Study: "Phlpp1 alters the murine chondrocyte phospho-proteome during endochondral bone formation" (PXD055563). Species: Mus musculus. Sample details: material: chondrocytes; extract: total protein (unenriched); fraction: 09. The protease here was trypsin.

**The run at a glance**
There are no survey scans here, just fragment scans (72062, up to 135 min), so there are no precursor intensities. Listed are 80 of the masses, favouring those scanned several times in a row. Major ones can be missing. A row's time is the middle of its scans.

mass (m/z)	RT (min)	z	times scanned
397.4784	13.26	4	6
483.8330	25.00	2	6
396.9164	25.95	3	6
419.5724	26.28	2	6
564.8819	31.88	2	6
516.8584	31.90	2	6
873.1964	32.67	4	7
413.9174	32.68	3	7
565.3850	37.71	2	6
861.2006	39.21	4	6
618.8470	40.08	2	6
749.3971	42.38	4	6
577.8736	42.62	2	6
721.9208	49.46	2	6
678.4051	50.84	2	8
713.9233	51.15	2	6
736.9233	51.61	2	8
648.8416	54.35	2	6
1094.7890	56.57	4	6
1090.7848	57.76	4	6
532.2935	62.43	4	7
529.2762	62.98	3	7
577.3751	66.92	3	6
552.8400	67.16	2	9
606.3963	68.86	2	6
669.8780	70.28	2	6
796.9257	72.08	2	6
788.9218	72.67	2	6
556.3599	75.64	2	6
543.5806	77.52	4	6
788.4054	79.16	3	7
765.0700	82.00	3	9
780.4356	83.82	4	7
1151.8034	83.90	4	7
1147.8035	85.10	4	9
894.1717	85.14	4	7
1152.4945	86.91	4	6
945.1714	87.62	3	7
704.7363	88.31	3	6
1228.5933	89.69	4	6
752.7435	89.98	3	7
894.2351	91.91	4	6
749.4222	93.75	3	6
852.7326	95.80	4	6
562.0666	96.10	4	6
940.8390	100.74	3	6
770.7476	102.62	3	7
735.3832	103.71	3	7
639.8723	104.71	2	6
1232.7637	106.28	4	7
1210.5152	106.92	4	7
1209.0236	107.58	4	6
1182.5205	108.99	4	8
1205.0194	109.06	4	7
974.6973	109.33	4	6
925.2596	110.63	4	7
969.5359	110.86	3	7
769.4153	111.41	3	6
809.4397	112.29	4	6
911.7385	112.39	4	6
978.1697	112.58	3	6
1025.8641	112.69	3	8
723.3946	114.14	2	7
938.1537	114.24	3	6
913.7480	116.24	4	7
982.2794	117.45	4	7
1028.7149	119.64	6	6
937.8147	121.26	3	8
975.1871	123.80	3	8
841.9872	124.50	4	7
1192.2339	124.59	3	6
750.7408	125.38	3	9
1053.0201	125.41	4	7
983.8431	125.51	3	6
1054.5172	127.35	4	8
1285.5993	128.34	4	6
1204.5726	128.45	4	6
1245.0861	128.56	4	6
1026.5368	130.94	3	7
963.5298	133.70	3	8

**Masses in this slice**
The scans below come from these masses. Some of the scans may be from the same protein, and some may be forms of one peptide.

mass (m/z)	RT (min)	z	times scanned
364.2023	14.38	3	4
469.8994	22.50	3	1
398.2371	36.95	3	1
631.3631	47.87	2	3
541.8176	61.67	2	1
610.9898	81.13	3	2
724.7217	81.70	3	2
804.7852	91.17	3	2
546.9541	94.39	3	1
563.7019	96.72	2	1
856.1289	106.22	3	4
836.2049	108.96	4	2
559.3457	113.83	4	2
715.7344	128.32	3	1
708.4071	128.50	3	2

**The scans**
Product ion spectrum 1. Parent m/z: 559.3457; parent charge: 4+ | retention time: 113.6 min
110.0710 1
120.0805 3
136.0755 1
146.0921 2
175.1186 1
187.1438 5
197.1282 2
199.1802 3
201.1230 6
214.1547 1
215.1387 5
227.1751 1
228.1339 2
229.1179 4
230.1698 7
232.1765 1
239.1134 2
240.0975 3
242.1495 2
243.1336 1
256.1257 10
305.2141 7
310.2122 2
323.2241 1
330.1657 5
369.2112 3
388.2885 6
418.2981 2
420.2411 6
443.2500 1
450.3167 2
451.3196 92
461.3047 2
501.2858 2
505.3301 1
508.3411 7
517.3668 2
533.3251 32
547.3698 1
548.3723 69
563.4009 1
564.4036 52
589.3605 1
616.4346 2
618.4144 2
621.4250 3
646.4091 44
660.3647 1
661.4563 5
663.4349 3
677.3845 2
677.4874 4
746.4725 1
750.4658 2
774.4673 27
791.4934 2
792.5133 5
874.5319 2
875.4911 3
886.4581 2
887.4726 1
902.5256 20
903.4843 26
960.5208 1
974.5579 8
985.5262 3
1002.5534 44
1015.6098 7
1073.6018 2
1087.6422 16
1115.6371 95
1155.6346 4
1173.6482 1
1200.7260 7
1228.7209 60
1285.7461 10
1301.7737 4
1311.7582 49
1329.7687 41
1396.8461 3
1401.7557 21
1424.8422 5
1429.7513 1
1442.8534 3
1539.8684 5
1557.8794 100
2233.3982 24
Best hit: (tmtpro)-RESPEVLLTLDILK(tmtpro)
Assignment confidence: very strong
From: Cytoplasmic dynein 1 heavy chain 1 (Dync1h1, Q9JHU4)
Peak annotations:
  187.1438 int LT-CO
  197.1282 int LT-H2O
  199.1802 int LL-CO
  201.1230 int EV-CO
  215.1387 int LT
  227.1751 int LL
  229.1179 int EV
  305.2141 tag ion
  330.1657 int TLD
  443.2500 int LTLD
  451.3196 y1+
  564.4036 y2+
  660.3647 b3-NH3+
  677.3845 b3+
  677.4874 y3+
  792.5133 y4+
  875.4911 a5+
  886.4581 b5-NH3+
  903.4843 b5+
  974.5579 a6+
  985.5262 b6-NH3+
  1002.5534 b6+
  1087.6422 a7+
  1115.6371 b7+
  1200.7260 a8+
  1228.7209 b8+
  1301.7737 a9+
  1311.7582 b9-H2O+
  1329.7687 b9+
  1424.8422 b10-H2O+
  1442.8534 b10+
  1539.8684 b11-H2O+
  1557.8794 b11+

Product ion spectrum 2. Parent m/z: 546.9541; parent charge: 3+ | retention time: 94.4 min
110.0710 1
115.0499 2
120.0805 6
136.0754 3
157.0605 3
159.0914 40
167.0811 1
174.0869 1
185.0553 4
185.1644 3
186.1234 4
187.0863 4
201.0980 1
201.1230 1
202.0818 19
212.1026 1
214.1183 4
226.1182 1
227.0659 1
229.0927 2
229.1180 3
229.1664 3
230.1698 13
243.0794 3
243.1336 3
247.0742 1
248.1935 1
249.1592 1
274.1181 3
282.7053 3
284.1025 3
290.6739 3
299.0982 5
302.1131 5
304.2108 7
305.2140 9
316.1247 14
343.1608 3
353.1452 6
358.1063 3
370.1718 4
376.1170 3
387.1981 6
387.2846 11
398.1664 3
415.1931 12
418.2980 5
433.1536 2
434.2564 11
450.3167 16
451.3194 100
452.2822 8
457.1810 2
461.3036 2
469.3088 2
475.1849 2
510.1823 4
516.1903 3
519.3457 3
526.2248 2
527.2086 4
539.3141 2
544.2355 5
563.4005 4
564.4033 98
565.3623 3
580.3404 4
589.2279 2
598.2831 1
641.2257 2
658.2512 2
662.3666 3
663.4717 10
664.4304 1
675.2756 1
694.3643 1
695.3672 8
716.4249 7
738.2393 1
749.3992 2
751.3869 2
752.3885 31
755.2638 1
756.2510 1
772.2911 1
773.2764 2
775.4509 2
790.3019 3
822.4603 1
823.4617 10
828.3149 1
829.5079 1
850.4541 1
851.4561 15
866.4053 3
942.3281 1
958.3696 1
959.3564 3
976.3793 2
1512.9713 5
Best hit: SNNVEMDWVLK(tmtpro)
Assignment confidence: very strong
From: Heterogeneous nuclear ribonucleoprotein H (Hnrnph1, O35737)
Peak annotations:
  159.0914 W immonium
  174.0869 a2+
  185.0553 b2-NH3+
  186.1234 int NV-CO
  201.0980 int NN-CO
  201.1230 int VE-CO
  202.0818 b2+
  214.1183 int NV
  229.0927 int NN
  229.1180 int VE
  247.0742 int MD
  274.1181 int DW-CO
  282.7053 y2++
  299.0982 b3-NH3+
  302.1131 int DW
  305.2140 tag ion
  316.1247 b3+
  343.1608 int NVE
  358.1063 int EMD-H2O
  376.1170 int EMD
  387.1981 a4+
  398.1664 b4-NH3+
  415.1931 b4+
  433.1536 int MDW
  451.3194 y1+
  475.1849 int VEMD
  526.2248 b5-H2O+
  527.2086 b5-NH3+
  544.2355 b5+
  564.4033 y2+
  658.2512 b6-NH3+
  662.3666 y8++
  663.4717 y3+
  675.2756 b6+
  772.2911 b7-H2O+
  773.2764 b7-NH3+
  790.3019 b7+
  958.3696 b8-H2O+
  959.3564 b8-NH3+
  976.3793 b8+

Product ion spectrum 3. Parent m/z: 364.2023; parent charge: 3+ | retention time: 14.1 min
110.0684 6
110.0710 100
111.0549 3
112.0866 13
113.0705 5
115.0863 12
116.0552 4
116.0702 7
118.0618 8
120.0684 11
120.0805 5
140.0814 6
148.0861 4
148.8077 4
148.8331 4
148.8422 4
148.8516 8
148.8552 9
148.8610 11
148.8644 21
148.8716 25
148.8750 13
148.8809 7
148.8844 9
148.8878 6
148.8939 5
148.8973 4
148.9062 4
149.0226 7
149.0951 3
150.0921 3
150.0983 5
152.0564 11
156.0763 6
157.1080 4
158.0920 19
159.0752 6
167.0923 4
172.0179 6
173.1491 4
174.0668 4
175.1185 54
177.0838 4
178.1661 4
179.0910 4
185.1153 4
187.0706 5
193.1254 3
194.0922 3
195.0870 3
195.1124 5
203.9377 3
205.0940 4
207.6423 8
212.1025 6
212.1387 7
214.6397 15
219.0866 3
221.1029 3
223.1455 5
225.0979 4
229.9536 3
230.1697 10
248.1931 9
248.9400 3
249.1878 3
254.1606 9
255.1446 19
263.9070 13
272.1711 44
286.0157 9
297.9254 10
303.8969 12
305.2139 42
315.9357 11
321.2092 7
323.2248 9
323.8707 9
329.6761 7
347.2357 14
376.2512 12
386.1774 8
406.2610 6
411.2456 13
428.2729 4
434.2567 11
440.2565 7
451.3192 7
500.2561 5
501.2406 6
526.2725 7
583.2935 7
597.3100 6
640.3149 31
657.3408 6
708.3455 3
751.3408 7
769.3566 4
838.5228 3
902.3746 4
Best hit: (tmtpro)-EGGDRPR
Assignment confidence: moderate
From: Cytoplasmic polyadenylation element-binding protein 4 (Cpeb4, Q7TN98) (or a close relative), if the peptide is right
Peak annotations:
  112.0866 R-NH3 immonium
  157.1080 y1-H2O+
  158.0920 y1-NH3+
  175.1185 y1+
  214.6397 y3++
  254.1606 y2-H2O+
  255.1446 y2-NH3+
  272.1711 y2+
  305.2139 tag ion
  386.1774 int GGDR
  406.2610 a1+
  411.2456 y3-NH3+
  428.2729 y3+
  434.2567 b1+
  526.2725 y4-NH3+
  583.2935 y5-NH3+
  640.3149 y6-NH3+
  657.3408 y6+

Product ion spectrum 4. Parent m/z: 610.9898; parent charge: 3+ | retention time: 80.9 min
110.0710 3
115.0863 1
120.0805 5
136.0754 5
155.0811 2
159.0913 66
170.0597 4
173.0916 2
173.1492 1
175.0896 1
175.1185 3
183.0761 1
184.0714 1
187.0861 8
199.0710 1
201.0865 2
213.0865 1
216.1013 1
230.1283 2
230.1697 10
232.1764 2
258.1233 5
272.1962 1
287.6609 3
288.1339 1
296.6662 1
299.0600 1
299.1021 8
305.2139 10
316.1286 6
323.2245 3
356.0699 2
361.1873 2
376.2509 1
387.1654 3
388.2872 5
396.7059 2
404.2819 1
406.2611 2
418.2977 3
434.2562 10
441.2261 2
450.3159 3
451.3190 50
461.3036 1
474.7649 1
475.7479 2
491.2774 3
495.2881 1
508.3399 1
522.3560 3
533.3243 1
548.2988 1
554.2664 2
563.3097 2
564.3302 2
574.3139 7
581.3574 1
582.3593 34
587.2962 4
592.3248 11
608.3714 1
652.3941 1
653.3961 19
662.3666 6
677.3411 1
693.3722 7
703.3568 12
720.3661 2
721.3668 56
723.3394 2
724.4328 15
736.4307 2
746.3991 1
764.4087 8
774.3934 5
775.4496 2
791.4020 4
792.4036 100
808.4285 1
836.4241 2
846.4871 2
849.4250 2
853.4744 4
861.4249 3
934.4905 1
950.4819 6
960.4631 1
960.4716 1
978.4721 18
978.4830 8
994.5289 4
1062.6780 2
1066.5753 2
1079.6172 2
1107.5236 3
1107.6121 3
Best hit: (tmtpro)-EGTEAWEAAMK(tmtpro)
Assignment confidence: very strong
From: Cytoplasmic dynein 1 heavy chain 1 (Dync1h1, Q9JHU4)
Peak annotations:
  159.0913 W immonium
  173.0916 int EA-CO
  183.0761 int EA-H2O
  201.0865 int EA
  230.1283 int AW-CO
  258.1233 int AW
  288.1339 int WE-CO
  305.2139 tag ion
  316.1286 int WE
  387.1654 int EAW
  406.2611 a1+
  434.2562 b1+
  451.3190 y1+
  491.2774 b2+
  564.3302 a3+
  574.3139 b3-H2O+
  582.3593 y2+
  592.3248 b3+
  653.3961 y3+
  693.3722 a4+
  703.3568 b4-H2O+
  721.3668 b4+
  724.4328 y4+
  764.4087 a5+
  774.3934 b5-H2O+
  792.4036 b5+
  853.4744 y5+
  950.4819 a6+
  960.4716 b6-H2O+
  978.4830 b6+
  1107.5236 b7+

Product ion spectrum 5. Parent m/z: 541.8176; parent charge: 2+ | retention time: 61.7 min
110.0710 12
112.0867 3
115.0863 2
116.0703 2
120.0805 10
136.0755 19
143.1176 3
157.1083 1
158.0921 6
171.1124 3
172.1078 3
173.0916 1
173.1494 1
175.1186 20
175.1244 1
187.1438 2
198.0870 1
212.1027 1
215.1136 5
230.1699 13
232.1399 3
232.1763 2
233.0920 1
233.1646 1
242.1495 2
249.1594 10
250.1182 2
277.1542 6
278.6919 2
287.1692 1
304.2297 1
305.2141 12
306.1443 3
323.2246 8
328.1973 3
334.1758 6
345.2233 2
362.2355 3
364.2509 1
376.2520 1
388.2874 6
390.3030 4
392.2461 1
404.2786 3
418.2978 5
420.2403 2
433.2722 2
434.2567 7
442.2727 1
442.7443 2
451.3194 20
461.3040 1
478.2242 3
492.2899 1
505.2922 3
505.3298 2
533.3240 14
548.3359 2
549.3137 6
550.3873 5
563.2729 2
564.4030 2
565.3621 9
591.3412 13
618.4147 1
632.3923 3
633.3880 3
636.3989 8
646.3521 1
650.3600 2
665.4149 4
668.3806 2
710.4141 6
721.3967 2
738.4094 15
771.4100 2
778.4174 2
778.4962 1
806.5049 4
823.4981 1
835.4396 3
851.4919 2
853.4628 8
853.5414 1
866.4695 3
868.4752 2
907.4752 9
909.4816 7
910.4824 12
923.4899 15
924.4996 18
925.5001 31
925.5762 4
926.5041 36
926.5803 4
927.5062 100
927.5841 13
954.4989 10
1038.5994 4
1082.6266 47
Best hit: (tmtpro)-GATGFLGR
Assignment confidence: strong
From: NADH dehydrogenase [ubiquinone] 1 alpha subcomplex subunit 9, mitochondrial (Ndufa9, Q9DC69)
Peak annotations:
  112.0867 R-NH3 immonium
  120.0805 F immonium
  157.1083 y1-H2O+
  158.0921 y1-NH3+
  175.1186 y1+
  215.1136 y2-NH3+
  232.1399 y2+
  305.2141 tag ion
  328.1973 y3-NH3+
  345.2233 y3+
  362.2355 b1+
  433.2722 b2+
  492.2899 y4+
  549.3137 y5+
  591.3412 b4+
  650.3600 y6+
  710.4141 a5+
  721.3967 y7+
  738.4094 b5+
  823.4981 a6+
  851.4919 b6+
  1082.6266 p+

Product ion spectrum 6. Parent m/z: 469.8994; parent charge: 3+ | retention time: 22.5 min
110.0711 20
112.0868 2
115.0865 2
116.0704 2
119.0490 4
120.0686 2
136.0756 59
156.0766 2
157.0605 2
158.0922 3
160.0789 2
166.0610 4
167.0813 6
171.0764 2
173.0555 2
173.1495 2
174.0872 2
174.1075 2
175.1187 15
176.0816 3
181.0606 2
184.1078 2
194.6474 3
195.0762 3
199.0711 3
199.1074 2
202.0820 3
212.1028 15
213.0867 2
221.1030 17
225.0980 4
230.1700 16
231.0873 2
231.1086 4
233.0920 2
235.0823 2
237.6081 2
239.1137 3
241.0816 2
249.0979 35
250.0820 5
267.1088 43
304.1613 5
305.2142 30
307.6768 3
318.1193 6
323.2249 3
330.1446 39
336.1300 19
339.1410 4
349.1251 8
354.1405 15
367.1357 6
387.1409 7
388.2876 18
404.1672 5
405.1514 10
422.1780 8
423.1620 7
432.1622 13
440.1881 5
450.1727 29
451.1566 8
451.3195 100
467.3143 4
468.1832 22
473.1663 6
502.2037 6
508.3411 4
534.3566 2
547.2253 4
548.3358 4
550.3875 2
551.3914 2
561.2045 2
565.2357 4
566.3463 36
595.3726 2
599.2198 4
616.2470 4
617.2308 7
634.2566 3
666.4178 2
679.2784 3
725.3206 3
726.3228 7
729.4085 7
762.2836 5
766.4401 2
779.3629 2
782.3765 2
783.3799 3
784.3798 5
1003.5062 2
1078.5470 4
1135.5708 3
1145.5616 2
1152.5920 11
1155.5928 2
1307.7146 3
Best hit: EHSNPNYDK(tmtpro)
Assignment confidence: very strong
From: Cytoplasmic dynein 1 heavy chain 1 (Dync1h1, Q9JHU4)
Peak annotations:
  110.0711 H immonium
  136.0756 Y immonium
  174.0872 int SN-CO
  184.1078 int NP-CO
  202.0820 int SN
  212.1028 int NP
  225.0980 int HS
  239.1137 a2+
  249.0979 b2-H2O+
  267.1088 b2+
  305.2142 tag ion
  336.1300 b3-H2O+
  339.1410 int HSN
  354.1405 b3+
  440.1881 a4+
  450.1727 b4-H2O+
  451.1566 b4-NH3+
  451.3195 y1+
  468.1832 b4+
  547.2253 b5-H2O+
  548.3358 y2-H2O+
  565.2357 b5+
  566.3463 y2+
  679.2784 b6+
  729.4085 y3+

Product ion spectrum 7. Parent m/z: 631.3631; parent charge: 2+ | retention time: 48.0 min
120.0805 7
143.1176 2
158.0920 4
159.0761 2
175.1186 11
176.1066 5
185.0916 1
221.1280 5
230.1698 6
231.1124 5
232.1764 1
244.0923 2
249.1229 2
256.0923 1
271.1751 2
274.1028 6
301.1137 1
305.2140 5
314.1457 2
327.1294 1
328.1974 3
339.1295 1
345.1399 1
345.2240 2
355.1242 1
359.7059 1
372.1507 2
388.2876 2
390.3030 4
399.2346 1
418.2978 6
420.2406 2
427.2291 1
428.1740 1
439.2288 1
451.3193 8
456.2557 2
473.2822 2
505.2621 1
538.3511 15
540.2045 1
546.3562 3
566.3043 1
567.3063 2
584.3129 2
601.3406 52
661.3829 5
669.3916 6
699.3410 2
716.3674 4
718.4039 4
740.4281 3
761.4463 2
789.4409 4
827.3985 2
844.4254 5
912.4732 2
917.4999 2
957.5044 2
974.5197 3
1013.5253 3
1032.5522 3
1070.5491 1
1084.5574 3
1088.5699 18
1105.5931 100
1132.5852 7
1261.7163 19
Best hit: (tmtpro)-IQN(deam)GAQGIR
Assignment confidence: very strong
From: Heterogeneous nuclear ribonucleoprotein H (Hnrnph1, O35737)
Peak annotations:
  158.0920 y1-NH3+
  175.1186 y1+
  244.0923 int N(deam)GA
  271.1751 y2-NH3+
  301.1137 int QN(deam)G
  305.2140 tag ion
  314.1457 int GAQG
  328.1974 y3-NH3+
  345.2240 y3+
  372.1507 int QN(deam)GA
  390.3030 a1+
  418.2978 b1+
  456.2557 y4-NH3+
  473.2822 y4+
  546.3562 b2+
  584.3129 y6-NH3+
  601.3406 y6+
  661.3829 b3+
  699.3410 y7-NH3+
  716.3674 y7+
  718.4039 b4+
  761.4463 a5+
  789.4409 b5+
  827.3985 y8-NH3+
  844.4254 y8+
  917.4999 b6+
  974.5197 b7+
  1261.7163 p+

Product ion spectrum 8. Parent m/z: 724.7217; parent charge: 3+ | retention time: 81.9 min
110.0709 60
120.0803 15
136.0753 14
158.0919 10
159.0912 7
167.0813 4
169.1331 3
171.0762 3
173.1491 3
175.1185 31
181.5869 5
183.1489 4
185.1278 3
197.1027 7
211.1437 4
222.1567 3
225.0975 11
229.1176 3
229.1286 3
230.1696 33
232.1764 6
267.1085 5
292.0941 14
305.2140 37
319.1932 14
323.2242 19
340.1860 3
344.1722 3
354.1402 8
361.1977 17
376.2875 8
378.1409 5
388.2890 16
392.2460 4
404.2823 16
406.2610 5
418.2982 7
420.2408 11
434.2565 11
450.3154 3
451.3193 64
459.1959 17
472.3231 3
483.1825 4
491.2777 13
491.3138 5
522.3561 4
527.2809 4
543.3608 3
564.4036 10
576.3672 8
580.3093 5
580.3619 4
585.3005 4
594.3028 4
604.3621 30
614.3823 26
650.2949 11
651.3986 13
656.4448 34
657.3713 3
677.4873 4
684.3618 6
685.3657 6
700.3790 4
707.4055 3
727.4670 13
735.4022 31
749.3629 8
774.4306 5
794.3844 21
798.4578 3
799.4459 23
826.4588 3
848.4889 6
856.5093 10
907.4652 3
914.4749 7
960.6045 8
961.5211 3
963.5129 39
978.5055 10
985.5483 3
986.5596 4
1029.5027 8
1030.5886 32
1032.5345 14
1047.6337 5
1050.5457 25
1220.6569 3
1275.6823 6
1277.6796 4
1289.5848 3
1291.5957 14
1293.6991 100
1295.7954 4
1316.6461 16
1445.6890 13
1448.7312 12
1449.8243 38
Best hit: (tmtpro)-EGLMLDSHEELYK(tmtpro)
Assignment confidence: very strong
From: Cytoplasmic dynein 1 heavy chain 1 (Dync1h1, Q9JHU4)
Peak annotations:
  110.0709 H immonium
  136.0753 Y immonium
  305.2140 tag ion
  354.1402 int SHE
  406.2610 a1+
  420.2408 y4-NH3++
  434.2565 b1+
  451.3193 y1+
  483.1825 int SHEE
  491.2777 b2+
  576.3672 a3+
  585.3005 b8-H2O++
  594.3028 b8++
  604.3621 b3+
  614.3823 y2+
  707.4055 a4+
  727.4670 y3+
  735.4022 b4+
  848.4889 b5+
  856.5093 y4+
  963.5129 b6+
  985.5483 y5+
  1032.5345 b7-H2O+
  1050.5457 b7+
  1316.6461 b9+
  1445.6890 b10+
Looks chimeric with: (tmtpro)-DDDVPLEWR [z=2] - y1+ 175.1185, y2+ 361.1977, b3+ 650.2949, y5+ 700.3790, b4+ 749.3629, y6+ 799.4459, y7+ 914.4749, y8+ 1029.5027

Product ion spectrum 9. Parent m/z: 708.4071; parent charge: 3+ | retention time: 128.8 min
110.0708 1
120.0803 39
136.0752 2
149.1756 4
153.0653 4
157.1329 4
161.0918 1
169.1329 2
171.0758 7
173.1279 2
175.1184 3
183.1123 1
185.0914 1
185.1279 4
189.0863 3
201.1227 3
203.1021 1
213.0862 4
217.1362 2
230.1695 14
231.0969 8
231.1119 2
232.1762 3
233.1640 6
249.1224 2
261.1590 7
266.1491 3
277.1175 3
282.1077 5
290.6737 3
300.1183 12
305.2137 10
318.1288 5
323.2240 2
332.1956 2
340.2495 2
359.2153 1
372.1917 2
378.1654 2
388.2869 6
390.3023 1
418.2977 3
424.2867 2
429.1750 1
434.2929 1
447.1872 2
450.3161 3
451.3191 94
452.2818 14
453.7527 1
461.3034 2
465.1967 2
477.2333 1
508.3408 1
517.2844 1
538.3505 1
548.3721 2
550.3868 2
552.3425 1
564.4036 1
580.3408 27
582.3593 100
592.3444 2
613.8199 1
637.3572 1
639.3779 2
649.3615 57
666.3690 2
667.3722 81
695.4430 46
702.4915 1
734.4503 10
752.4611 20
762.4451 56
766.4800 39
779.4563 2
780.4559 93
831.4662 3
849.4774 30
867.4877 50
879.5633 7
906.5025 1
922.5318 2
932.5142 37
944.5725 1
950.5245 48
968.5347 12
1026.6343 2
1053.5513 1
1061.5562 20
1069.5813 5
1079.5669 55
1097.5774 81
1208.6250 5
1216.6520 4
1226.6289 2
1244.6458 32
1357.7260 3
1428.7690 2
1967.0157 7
Best hit: (tmtpro)-FQSISTEFLALMK(tmtpro)
Assignment confidence: very strong
From: Cytoplasmic dynein 1 heavy chain 1 (Dync1h1, Q9JHU4)
Peak annotations:
  120.0803 F immonium
  157.1329 int LA-CO
  161.0918 int ST-CO
  171.0758 int ST-H2O
  173.1279 int SI-CO
  183.1123 int SI-H2O
  185.1279 int LA
  189.0863 int ST
  201.1227 int SI
  203.1021 int TE-CO
  213.0862 int TE-H2O
  231.0969 int TE
  233.1640 int FL-CO
  249.1224 int EF-CO
  261.1590 int FL
  277.1175 int EF
  300.1183 int STE-H2O
  305.2137 tag ion
  318.1288 int STE
  332.1956 int FLA
  378.1654 int TEF
  424.2867 a1+
  434.2929 y1-NH3+
  451.3191 y1+
  452.2818 b1+
  465.1967 int STEF
  552.3425 a2+
  580.3408 b2+
  582.3593 y2+
  639.3779 a3+
  649.3615 b3-H2O+
  667.3722 b3+
  695.4430 y3+
  752.4611 a4+
  762.4451 b4-H2O+
  766.4800 y4+
  780.4559 b4+
  849.4774 b5-H2O+
  867.4877 b5+
  879.5633 y5+
  950.5245 b6-H2O+
  968.5347 b6+
  1026.6343 y6+
  1069.5813 a7+
  1079.5669 b7-H2O+
  1097.5774 b7+
  1216.6520 a8+
  1226.6289 b8-H2O+
  1244.6458 b8+
  1357.7260 b9+
  1428.7690 b10+

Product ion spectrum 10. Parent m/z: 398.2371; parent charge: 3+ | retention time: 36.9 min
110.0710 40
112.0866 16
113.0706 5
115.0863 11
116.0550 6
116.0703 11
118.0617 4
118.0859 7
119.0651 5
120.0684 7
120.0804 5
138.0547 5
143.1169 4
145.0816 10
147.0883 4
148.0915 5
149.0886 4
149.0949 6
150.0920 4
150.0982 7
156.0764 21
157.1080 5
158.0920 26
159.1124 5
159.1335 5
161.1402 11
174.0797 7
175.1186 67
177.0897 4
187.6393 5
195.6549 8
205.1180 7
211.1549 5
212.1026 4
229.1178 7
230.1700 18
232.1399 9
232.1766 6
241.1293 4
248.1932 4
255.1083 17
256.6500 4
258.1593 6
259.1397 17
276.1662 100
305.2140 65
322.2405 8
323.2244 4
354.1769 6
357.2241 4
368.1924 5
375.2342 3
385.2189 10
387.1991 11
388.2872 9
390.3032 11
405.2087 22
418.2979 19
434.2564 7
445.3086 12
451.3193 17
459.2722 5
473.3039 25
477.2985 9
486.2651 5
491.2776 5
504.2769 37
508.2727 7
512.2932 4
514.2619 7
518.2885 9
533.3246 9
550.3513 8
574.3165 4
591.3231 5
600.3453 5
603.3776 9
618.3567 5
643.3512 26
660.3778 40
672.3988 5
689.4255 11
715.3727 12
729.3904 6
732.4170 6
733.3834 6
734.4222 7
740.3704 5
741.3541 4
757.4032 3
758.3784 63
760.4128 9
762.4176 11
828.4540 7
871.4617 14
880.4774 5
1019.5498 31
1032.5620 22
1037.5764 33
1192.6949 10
Best hit: (tmtpro)-IDRVETR
Assignment confidence: very strong
From: Cytoplasmic dynein 1 heavy chain 1 (Dync1h1, Q9JHU4)
Peak annotations:
  112.0866 R-NH3 immonium
  157.1080 y1-H2O+
  158.0920 y1-NH3+
  175.1186 y1+
  259.1397 y2-NH3+
  276.1662 y2+
  305.2140 tag ion
  385.2189 int RVE
  387.1991 y3-H2O+
  390.3032 a1+
  405.2087 y3+
  418.2979 b1+
  459.2722 b5++
  486.2651 y4-H2O+
  504.2769 y4+
  533.3246 b2+
  643.3512 y5-NH3+
  660.3778 y5+
  672.3988 b3-NH3+
  689.4255 b3+
  758.3784 y6-NH3+
  1192.6949 p+

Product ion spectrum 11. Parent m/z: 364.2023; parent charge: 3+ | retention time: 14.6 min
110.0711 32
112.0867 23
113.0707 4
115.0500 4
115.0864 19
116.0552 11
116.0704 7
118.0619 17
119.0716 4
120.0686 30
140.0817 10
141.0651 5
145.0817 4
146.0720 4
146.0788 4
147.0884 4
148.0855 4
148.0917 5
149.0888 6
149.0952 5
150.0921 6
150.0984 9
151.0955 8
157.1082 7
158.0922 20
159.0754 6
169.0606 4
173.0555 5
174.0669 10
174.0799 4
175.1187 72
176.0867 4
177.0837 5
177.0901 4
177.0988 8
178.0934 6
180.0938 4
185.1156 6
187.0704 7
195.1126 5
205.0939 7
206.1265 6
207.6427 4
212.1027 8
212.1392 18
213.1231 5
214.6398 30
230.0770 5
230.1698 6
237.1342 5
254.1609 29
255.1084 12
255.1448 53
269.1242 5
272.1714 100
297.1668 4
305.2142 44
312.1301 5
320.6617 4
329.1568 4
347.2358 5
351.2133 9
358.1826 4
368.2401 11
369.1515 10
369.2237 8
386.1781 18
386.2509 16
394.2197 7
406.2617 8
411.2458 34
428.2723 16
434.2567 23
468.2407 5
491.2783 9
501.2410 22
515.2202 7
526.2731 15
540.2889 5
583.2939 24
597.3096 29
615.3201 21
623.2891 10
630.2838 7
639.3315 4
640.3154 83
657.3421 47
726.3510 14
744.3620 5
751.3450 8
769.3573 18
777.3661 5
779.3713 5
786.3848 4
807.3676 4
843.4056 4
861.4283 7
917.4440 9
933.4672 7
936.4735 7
Best hit: (tmtpro)-EGGDRPR
Assignment confidence: very strong
From: Cytoplasmic polyadenylation element-binding protein 4 (Cpeb4, Q7TN98) (or a close relative)
Peak annotations:
  112.0867 R-NH3 immonium
  115.0500 int GG
  157.1082 y1-H2O+
  158.0922 y1-NH3+
  173.0555 int GD
  175.1187 y1+
  206.1265 y3-NH3++
  214.6398 y3++
  230.0770 int GGD
  254.1609 y2-H2O+
  255.1448 y2-NH3+
  272.1714 y2+
  305.2142 tag ion
  320.6617 y6-NH3++
  329.1568 int GDR
  386.1781 int GGDR
  406.2617 a1+
  411.2458 y3-NH3+
  428.2723 y3+
  434.2567 b1+
  491.2783 b2+
  526.2731 y4-NH3+
  583.2939 y5-NH3+
  639.3315 y6-H2O+
  640.3154 y6-NH3+
  657.3421 y6+

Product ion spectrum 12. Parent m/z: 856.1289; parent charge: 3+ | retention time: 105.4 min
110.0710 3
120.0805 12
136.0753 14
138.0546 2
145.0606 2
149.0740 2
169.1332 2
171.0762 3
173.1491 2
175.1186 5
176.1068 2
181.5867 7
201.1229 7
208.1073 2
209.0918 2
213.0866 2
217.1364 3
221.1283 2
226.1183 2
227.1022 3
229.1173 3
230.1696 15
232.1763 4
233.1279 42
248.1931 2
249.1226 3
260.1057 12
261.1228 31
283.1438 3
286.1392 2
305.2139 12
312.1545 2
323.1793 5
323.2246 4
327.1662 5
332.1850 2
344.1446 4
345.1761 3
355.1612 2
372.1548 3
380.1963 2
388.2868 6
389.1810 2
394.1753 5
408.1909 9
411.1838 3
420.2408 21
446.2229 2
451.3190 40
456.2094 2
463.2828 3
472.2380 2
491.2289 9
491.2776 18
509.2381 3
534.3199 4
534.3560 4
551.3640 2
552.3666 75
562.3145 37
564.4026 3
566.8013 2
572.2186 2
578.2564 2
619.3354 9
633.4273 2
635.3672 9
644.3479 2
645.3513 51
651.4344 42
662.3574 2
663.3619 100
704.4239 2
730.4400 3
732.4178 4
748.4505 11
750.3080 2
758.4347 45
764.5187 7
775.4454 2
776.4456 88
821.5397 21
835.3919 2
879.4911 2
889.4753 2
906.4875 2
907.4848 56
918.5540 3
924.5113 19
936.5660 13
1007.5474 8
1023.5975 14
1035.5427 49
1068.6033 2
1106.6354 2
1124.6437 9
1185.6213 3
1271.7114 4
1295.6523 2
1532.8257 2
Best hit: (tmtpro)-DAATIMQPYFTSN(deam)GLVTK(tmtpro)
Assignment confidence: very strong
From: Cytoplasmic dynein 1 heavy chain 1 (Dync1h1, Q9JHU4)
Peak annotations:
  120.0805 F immonium
  136.0753 Y immonium
  201.1229 int VT
  221.1283 int FT-CO
  226.1183 int QP
  233.1279 int PY-CO
  249.1226 int FT
  260.1057 int MQ
  261.1228 int PY
  286.1392 int N(deam)GL
  305.2139 tag ion
  389.1810 int QPY
  408.1909 int PYF
  420.2408 b1+
  451.3190 y1+
  463.2828 a2+
  491.2776 b2+
  509.2381 int PYFT
  534.3199 a3+
  534.3560 y2-H2O+
  552.3666 y2+
  562.3145 b3+
  633.4273 y3-H2O+
  635.3672 a4+
  645.3513 b4-H2O+
  651.4344 y3+
  663.3619 b4+
  748.4505 a5+
  758.4347 b5-H2O+
  764.5187 y4+
  776.4456 b5+
  821.5397 y5+
  879.4911 a6+
  889.4753 b6-H2O+
  907.4848 b6+
  918.5540 y6-H2O+
  936.5660 y6+
  1007.5474 a7+
  1023.5975 y7+
  1035.5427 b7+
  1106.6354 y8-H2O+
  1124.6437 y8+
  1271.7114 y9+
  1295.6523 b9+

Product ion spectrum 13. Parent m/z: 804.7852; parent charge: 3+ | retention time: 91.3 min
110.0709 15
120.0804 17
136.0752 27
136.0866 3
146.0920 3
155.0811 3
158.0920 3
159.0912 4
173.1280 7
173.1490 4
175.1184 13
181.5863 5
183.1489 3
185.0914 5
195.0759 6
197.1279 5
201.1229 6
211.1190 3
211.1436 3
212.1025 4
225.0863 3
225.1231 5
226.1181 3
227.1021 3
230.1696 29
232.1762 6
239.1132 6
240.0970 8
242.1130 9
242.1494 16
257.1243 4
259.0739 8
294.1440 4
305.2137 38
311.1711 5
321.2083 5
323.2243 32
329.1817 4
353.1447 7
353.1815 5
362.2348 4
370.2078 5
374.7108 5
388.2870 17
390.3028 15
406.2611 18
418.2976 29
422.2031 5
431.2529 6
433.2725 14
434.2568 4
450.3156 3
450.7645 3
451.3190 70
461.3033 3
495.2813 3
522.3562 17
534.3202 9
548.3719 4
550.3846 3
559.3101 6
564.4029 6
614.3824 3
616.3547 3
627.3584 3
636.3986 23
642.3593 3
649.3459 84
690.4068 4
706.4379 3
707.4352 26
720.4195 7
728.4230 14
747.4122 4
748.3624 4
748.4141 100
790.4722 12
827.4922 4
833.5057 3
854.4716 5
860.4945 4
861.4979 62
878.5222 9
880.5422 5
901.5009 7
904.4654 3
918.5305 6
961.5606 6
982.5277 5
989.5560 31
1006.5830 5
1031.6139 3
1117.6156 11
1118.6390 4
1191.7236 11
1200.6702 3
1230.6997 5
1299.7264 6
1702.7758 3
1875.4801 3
Best hit: (tmtpro)-QTDVLQQLSIQM(ox)ANAK(tmtpro)
Assignment confidence: very strong
From: Cytoplasmic dynein 1 heavy chain 1 (Dync1h1, Q9JHU4)
Peak annotations:
  173.1280 int LS-CO
  201.1229 int LS
  242.1494 int LQ
  257.1243 int QQ
  305.2137 tag ion
  311.1711 int QLS-H2O
  329.1817 int QLS
  370.2078 int LQQ
  433.2725 b1+
  451.3190 y1+
  522.3562 y2+
  534.3202 b2+
  636.3986 y3+
  649.3459 b3+
  690.4068 y4-NH3+
  707.4352 y4+
  720.4195 a4+
  748.4141 b4+
  790.4722 y5-CH4SO+
  833.5057 a5+
  854.4716 y5+
  861.4979 b5+
  918.5305 y6-CH4SO+
  961.5606 a6+
  982.5277 y6+
  989.5560 b6+
  1031.6139 y7-CH4SO+
  1117.6156 b7+
  1118.6390 y8-CH4SO+
  1230.6997 b8+
  1299.7264 b9-H2O+

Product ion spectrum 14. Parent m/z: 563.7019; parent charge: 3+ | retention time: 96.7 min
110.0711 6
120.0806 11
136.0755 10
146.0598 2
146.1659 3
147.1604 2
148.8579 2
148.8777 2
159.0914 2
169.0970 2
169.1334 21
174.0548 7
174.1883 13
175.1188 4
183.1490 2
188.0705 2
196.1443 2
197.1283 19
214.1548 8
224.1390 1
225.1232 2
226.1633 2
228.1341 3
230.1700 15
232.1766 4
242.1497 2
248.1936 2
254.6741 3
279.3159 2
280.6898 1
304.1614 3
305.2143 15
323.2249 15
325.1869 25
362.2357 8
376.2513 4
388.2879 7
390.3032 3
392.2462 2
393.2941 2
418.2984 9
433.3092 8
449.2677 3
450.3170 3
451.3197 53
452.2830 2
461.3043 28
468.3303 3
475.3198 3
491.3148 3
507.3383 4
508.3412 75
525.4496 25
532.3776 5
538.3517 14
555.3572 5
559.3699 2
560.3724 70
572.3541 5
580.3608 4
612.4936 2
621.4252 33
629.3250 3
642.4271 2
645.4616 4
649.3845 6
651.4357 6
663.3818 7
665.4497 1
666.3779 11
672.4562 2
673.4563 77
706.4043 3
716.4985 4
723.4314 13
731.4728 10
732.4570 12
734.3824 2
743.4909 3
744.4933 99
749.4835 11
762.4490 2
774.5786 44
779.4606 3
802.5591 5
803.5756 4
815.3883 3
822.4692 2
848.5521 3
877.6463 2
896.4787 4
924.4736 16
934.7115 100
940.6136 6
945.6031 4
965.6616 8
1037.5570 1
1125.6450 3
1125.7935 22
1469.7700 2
Best hit: (tmtpro)-GVVLAPVQLGK(tmtpro)
Assignment confidence: very strong
From: Cytoplasmic dynein 1 heavy chain 1 (Dync1h1, Q9JHU4)
Peak annotations:
  169.0970 int AP
  169.1334 int PV-CO
  197.1283 int PV
  214.1548 int QL-CO
  226.1633 y1++
  228.1341 int VQ
  242.1497 int QL
  254.6741 y2++
  305.2143 tag ion
  325.1869 int PVQ
  362.2357 b1+
  433.3092 a2+
  451.3197 y1+
  461.3043 b2+
  491.3148 y2-NH3+
  508.3412 y2+
  532.3776 a3+
  560.3724 b3+
  621.4252 y3+
  645.4616 a4+
  673.4563 b4+
  716.4985 a5+
  731.4728 y4-H2O+
  732.4570 y4-NH3+
  744.4933 b5+
  749.4835 y4+
  848.5521 y5+
  940.6136 b7+
  945.6031 y6+

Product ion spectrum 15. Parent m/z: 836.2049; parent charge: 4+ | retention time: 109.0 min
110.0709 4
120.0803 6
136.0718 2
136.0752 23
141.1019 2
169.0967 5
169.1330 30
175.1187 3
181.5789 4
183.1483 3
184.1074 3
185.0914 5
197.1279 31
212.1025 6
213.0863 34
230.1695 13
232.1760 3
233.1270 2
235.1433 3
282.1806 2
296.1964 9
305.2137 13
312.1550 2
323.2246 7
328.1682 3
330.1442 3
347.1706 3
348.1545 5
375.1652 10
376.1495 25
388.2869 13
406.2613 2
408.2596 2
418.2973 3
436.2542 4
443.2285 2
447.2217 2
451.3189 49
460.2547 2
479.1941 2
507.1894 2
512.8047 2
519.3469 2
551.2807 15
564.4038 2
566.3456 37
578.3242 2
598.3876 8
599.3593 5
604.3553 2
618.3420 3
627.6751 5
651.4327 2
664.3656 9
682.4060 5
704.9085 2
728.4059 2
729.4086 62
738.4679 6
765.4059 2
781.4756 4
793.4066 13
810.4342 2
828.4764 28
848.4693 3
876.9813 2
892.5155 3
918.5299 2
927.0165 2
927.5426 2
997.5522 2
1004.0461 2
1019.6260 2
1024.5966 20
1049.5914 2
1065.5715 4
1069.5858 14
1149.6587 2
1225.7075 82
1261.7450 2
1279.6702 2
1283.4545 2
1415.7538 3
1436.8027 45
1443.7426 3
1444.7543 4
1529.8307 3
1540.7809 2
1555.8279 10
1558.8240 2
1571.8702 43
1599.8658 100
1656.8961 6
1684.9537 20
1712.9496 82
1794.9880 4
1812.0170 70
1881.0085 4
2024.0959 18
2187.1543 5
Best hit: (tmtpro)-MDLEK(tmtpro)PNYIVPDYMPVVYDK(tmtpro)
Assignment confidence: very strong
From: Cytoplasmic dynein 1 heavy chain 1 (Dync1h1, Q9JHU4)
Peak annotations:
  136.0752 Y immonium
  169.1330 int VP-CO
  184.1074 int PN-CO
  185.0914 int PD-CO
  197.1279 int VP
  212.1025 int PN
  213.0863 int PD
  296.1964 int PVV
  305.2137 tag ion
  312.1550 int VPD
  328.1682 int MPV
  375.1652 int PNY
  376.1495 int PDY
  408.2596 a1+
  436.2542 b1+
  451.3189 y1+
  507.1894 int PDYM
  512.8047 y6++
  551.2807 b2+
  566.3456 y2+
  578.3242 y7++
  604.3553 b5-H2O++
  664.3656 b3+
  729.4086 y3+
  793.4066 b4+
  828.4764 y4+
  848.4693 b9-NH3++
  927.5426 y5+
  1004.0461 b12-NH3++
  1024.5966 y6+
  1225.7075 b5+
  1436.8027 b7+
  1571.8702 a8+
  1599.8658 b8+
  1684.9537 a9+
  1712.9496 b9+
  1794.9880 b10-NH3+
  1812.0170 b10+
  2024.0959 b12+
  2187.1543 b13+

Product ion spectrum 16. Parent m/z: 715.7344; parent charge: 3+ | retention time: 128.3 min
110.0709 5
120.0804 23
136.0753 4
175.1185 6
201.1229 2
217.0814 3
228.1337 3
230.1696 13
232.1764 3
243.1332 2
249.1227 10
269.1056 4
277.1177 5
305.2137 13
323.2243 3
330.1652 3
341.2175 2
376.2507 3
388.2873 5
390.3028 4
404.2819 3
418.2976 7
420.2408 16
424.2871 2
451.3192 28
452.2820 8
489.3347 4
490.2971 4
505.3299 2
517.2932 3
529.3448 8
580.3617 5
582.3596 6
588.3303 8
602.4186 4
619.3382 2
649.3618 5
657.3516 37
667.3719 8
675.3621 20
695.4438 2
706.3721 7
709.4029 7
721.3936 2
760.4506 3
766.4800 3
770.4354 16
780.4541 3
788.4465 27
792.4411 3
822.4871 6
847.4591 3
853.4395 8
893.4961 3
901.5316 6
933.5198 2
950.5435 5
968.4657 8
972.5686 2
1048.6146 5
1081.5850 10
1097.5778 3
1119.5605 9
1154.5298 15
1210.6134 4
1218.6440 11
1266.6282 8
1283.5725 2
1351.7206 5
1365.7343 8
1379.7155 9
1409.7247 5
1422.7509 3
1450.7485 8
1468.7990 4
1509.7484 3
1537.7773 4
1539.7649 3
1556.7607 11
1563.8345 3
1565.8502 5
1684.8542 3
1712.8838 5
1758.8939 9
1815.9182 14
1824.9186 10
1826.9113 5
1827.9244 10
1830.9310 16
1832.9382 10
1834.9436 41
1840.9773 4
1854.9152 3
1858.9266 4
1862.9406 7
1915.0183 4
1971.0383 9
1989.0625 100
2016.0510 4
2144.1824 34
Against scan 9, this peptide measures about 21.98 Da heavier. The peaks in common include that scan's b1+, b3+, b4+, y1+, y2+, y3+ and y4+. Shifted by that mass: that scan's b7+ to 1119.5605, b8+ to 1266.6282, b9+ to 1379.7155, b10+ to 1450.7485.
Best hit: (tmtpro)-FQSISTEFLALMK(tmtpro) with a sodium ion in place of a proton (+21.982 Da); the site is not settled
Assignment confidence: strong
From: Cytoplasmic dynein 1 heavy chain 1 (Dync1h1, Q9JHU4)
Peak annotations:
  120.0804 F immonium
  305.2137 tag ion
  424.2871 a1+
  451.3192 y1+
  452.2820 b1+
  582.3596 y2+
  649.3618 b3-H2O+
  667.3719 b3+
  695.4438 y3+
  766.4800 y4+
  780.4541 b4+
  847.4591 y12++
  1119.5605 b7+
  1266.6282 b8+
  1351.7206 a9+
  1365.7343 y9+
  1379.7155 b9+
  1422.7509 a10+
  1450.7485 b10+
  1563.8345 b11+
  1565.8502 y11+

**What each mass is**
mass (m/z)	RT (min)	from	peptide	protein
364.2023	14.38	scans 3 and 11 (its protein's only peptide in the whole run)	(tmtpro)-EGGDRPR	Cpeb4 (or a close relative) (rests on one peptide)
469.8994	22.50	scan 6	EHSNPNYDK(tmtpro)	Dync1h1
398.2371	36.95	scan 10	(tmtpro)-IDRVETR	Dync1h1
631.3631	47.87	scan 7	(tmtpro)-IQN(deam)GAQGIR	Hnrnph1
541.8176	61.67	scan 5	(tmtpro)-GATGFLGR	Ndufa9
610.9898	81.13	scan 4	(tmtpro)-EGTEAWEAAMK(tmtpro)	Dync1h1
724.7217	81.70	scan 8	(tmtpro)-EGLMLDSHEELYK(tmtpro)	Dync1h1
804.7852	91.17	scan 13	(tmtpro)-QTDVLQQLSIQM(ox)ANAK(tmtpro)	Dync1h1
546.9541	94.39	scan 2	SNNVEMDWVLK(tmtpro)	Hnrnph1
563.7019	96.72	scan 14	(tmtpro)-GVVLAPVQLGK(tmtpro)	Dync1h1
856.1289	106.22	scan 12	(tmtpro)-DAATIMQPYFTSN(deam)GLVTK(tmtpro)	Dync1h1
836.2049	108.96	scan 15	(tmtpro)-MDLEK(tmtpro)PNYIVPDYMPVVYDK(tmtpro)	Dync1h1
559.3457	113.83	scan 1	(tmtpro)-RESPEVLLTLDILK(tmtpro)	Dync1h1
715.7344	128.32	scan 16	(tmtpro)-FQSISTEFLALMK(tmtpro) with a sodium ion in place of a proton (+21.982 Da) (unlocalised)	Dync1h1
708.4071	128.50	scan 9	(tmtpro)-FQSISTEFLALMK(tmtpro)	Dync1h1

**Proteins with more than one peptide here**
- Scans 1, 4, 6, 8, 9, 10, 12, 13, 14, 15 and 16: 10 peptides of Cytoplasmic dynein 1 heavy chain 1 (Dync1h1, Q9JHU4). These scans cover residues 290-303, 539-549, 555-561, 1566-1578, 1848-1863, 1982-1990, 2416-2433, 2645-2655, 3038-3050 and 3111-3130 of its 4644 residues.
- Scans 2 and 7: 2 peptides of Heterogeneous nuclear ribonucleoprotein H (Hnrnph1, O35737). These scans cover residues 36-44 and 88-98 of its 449 residues.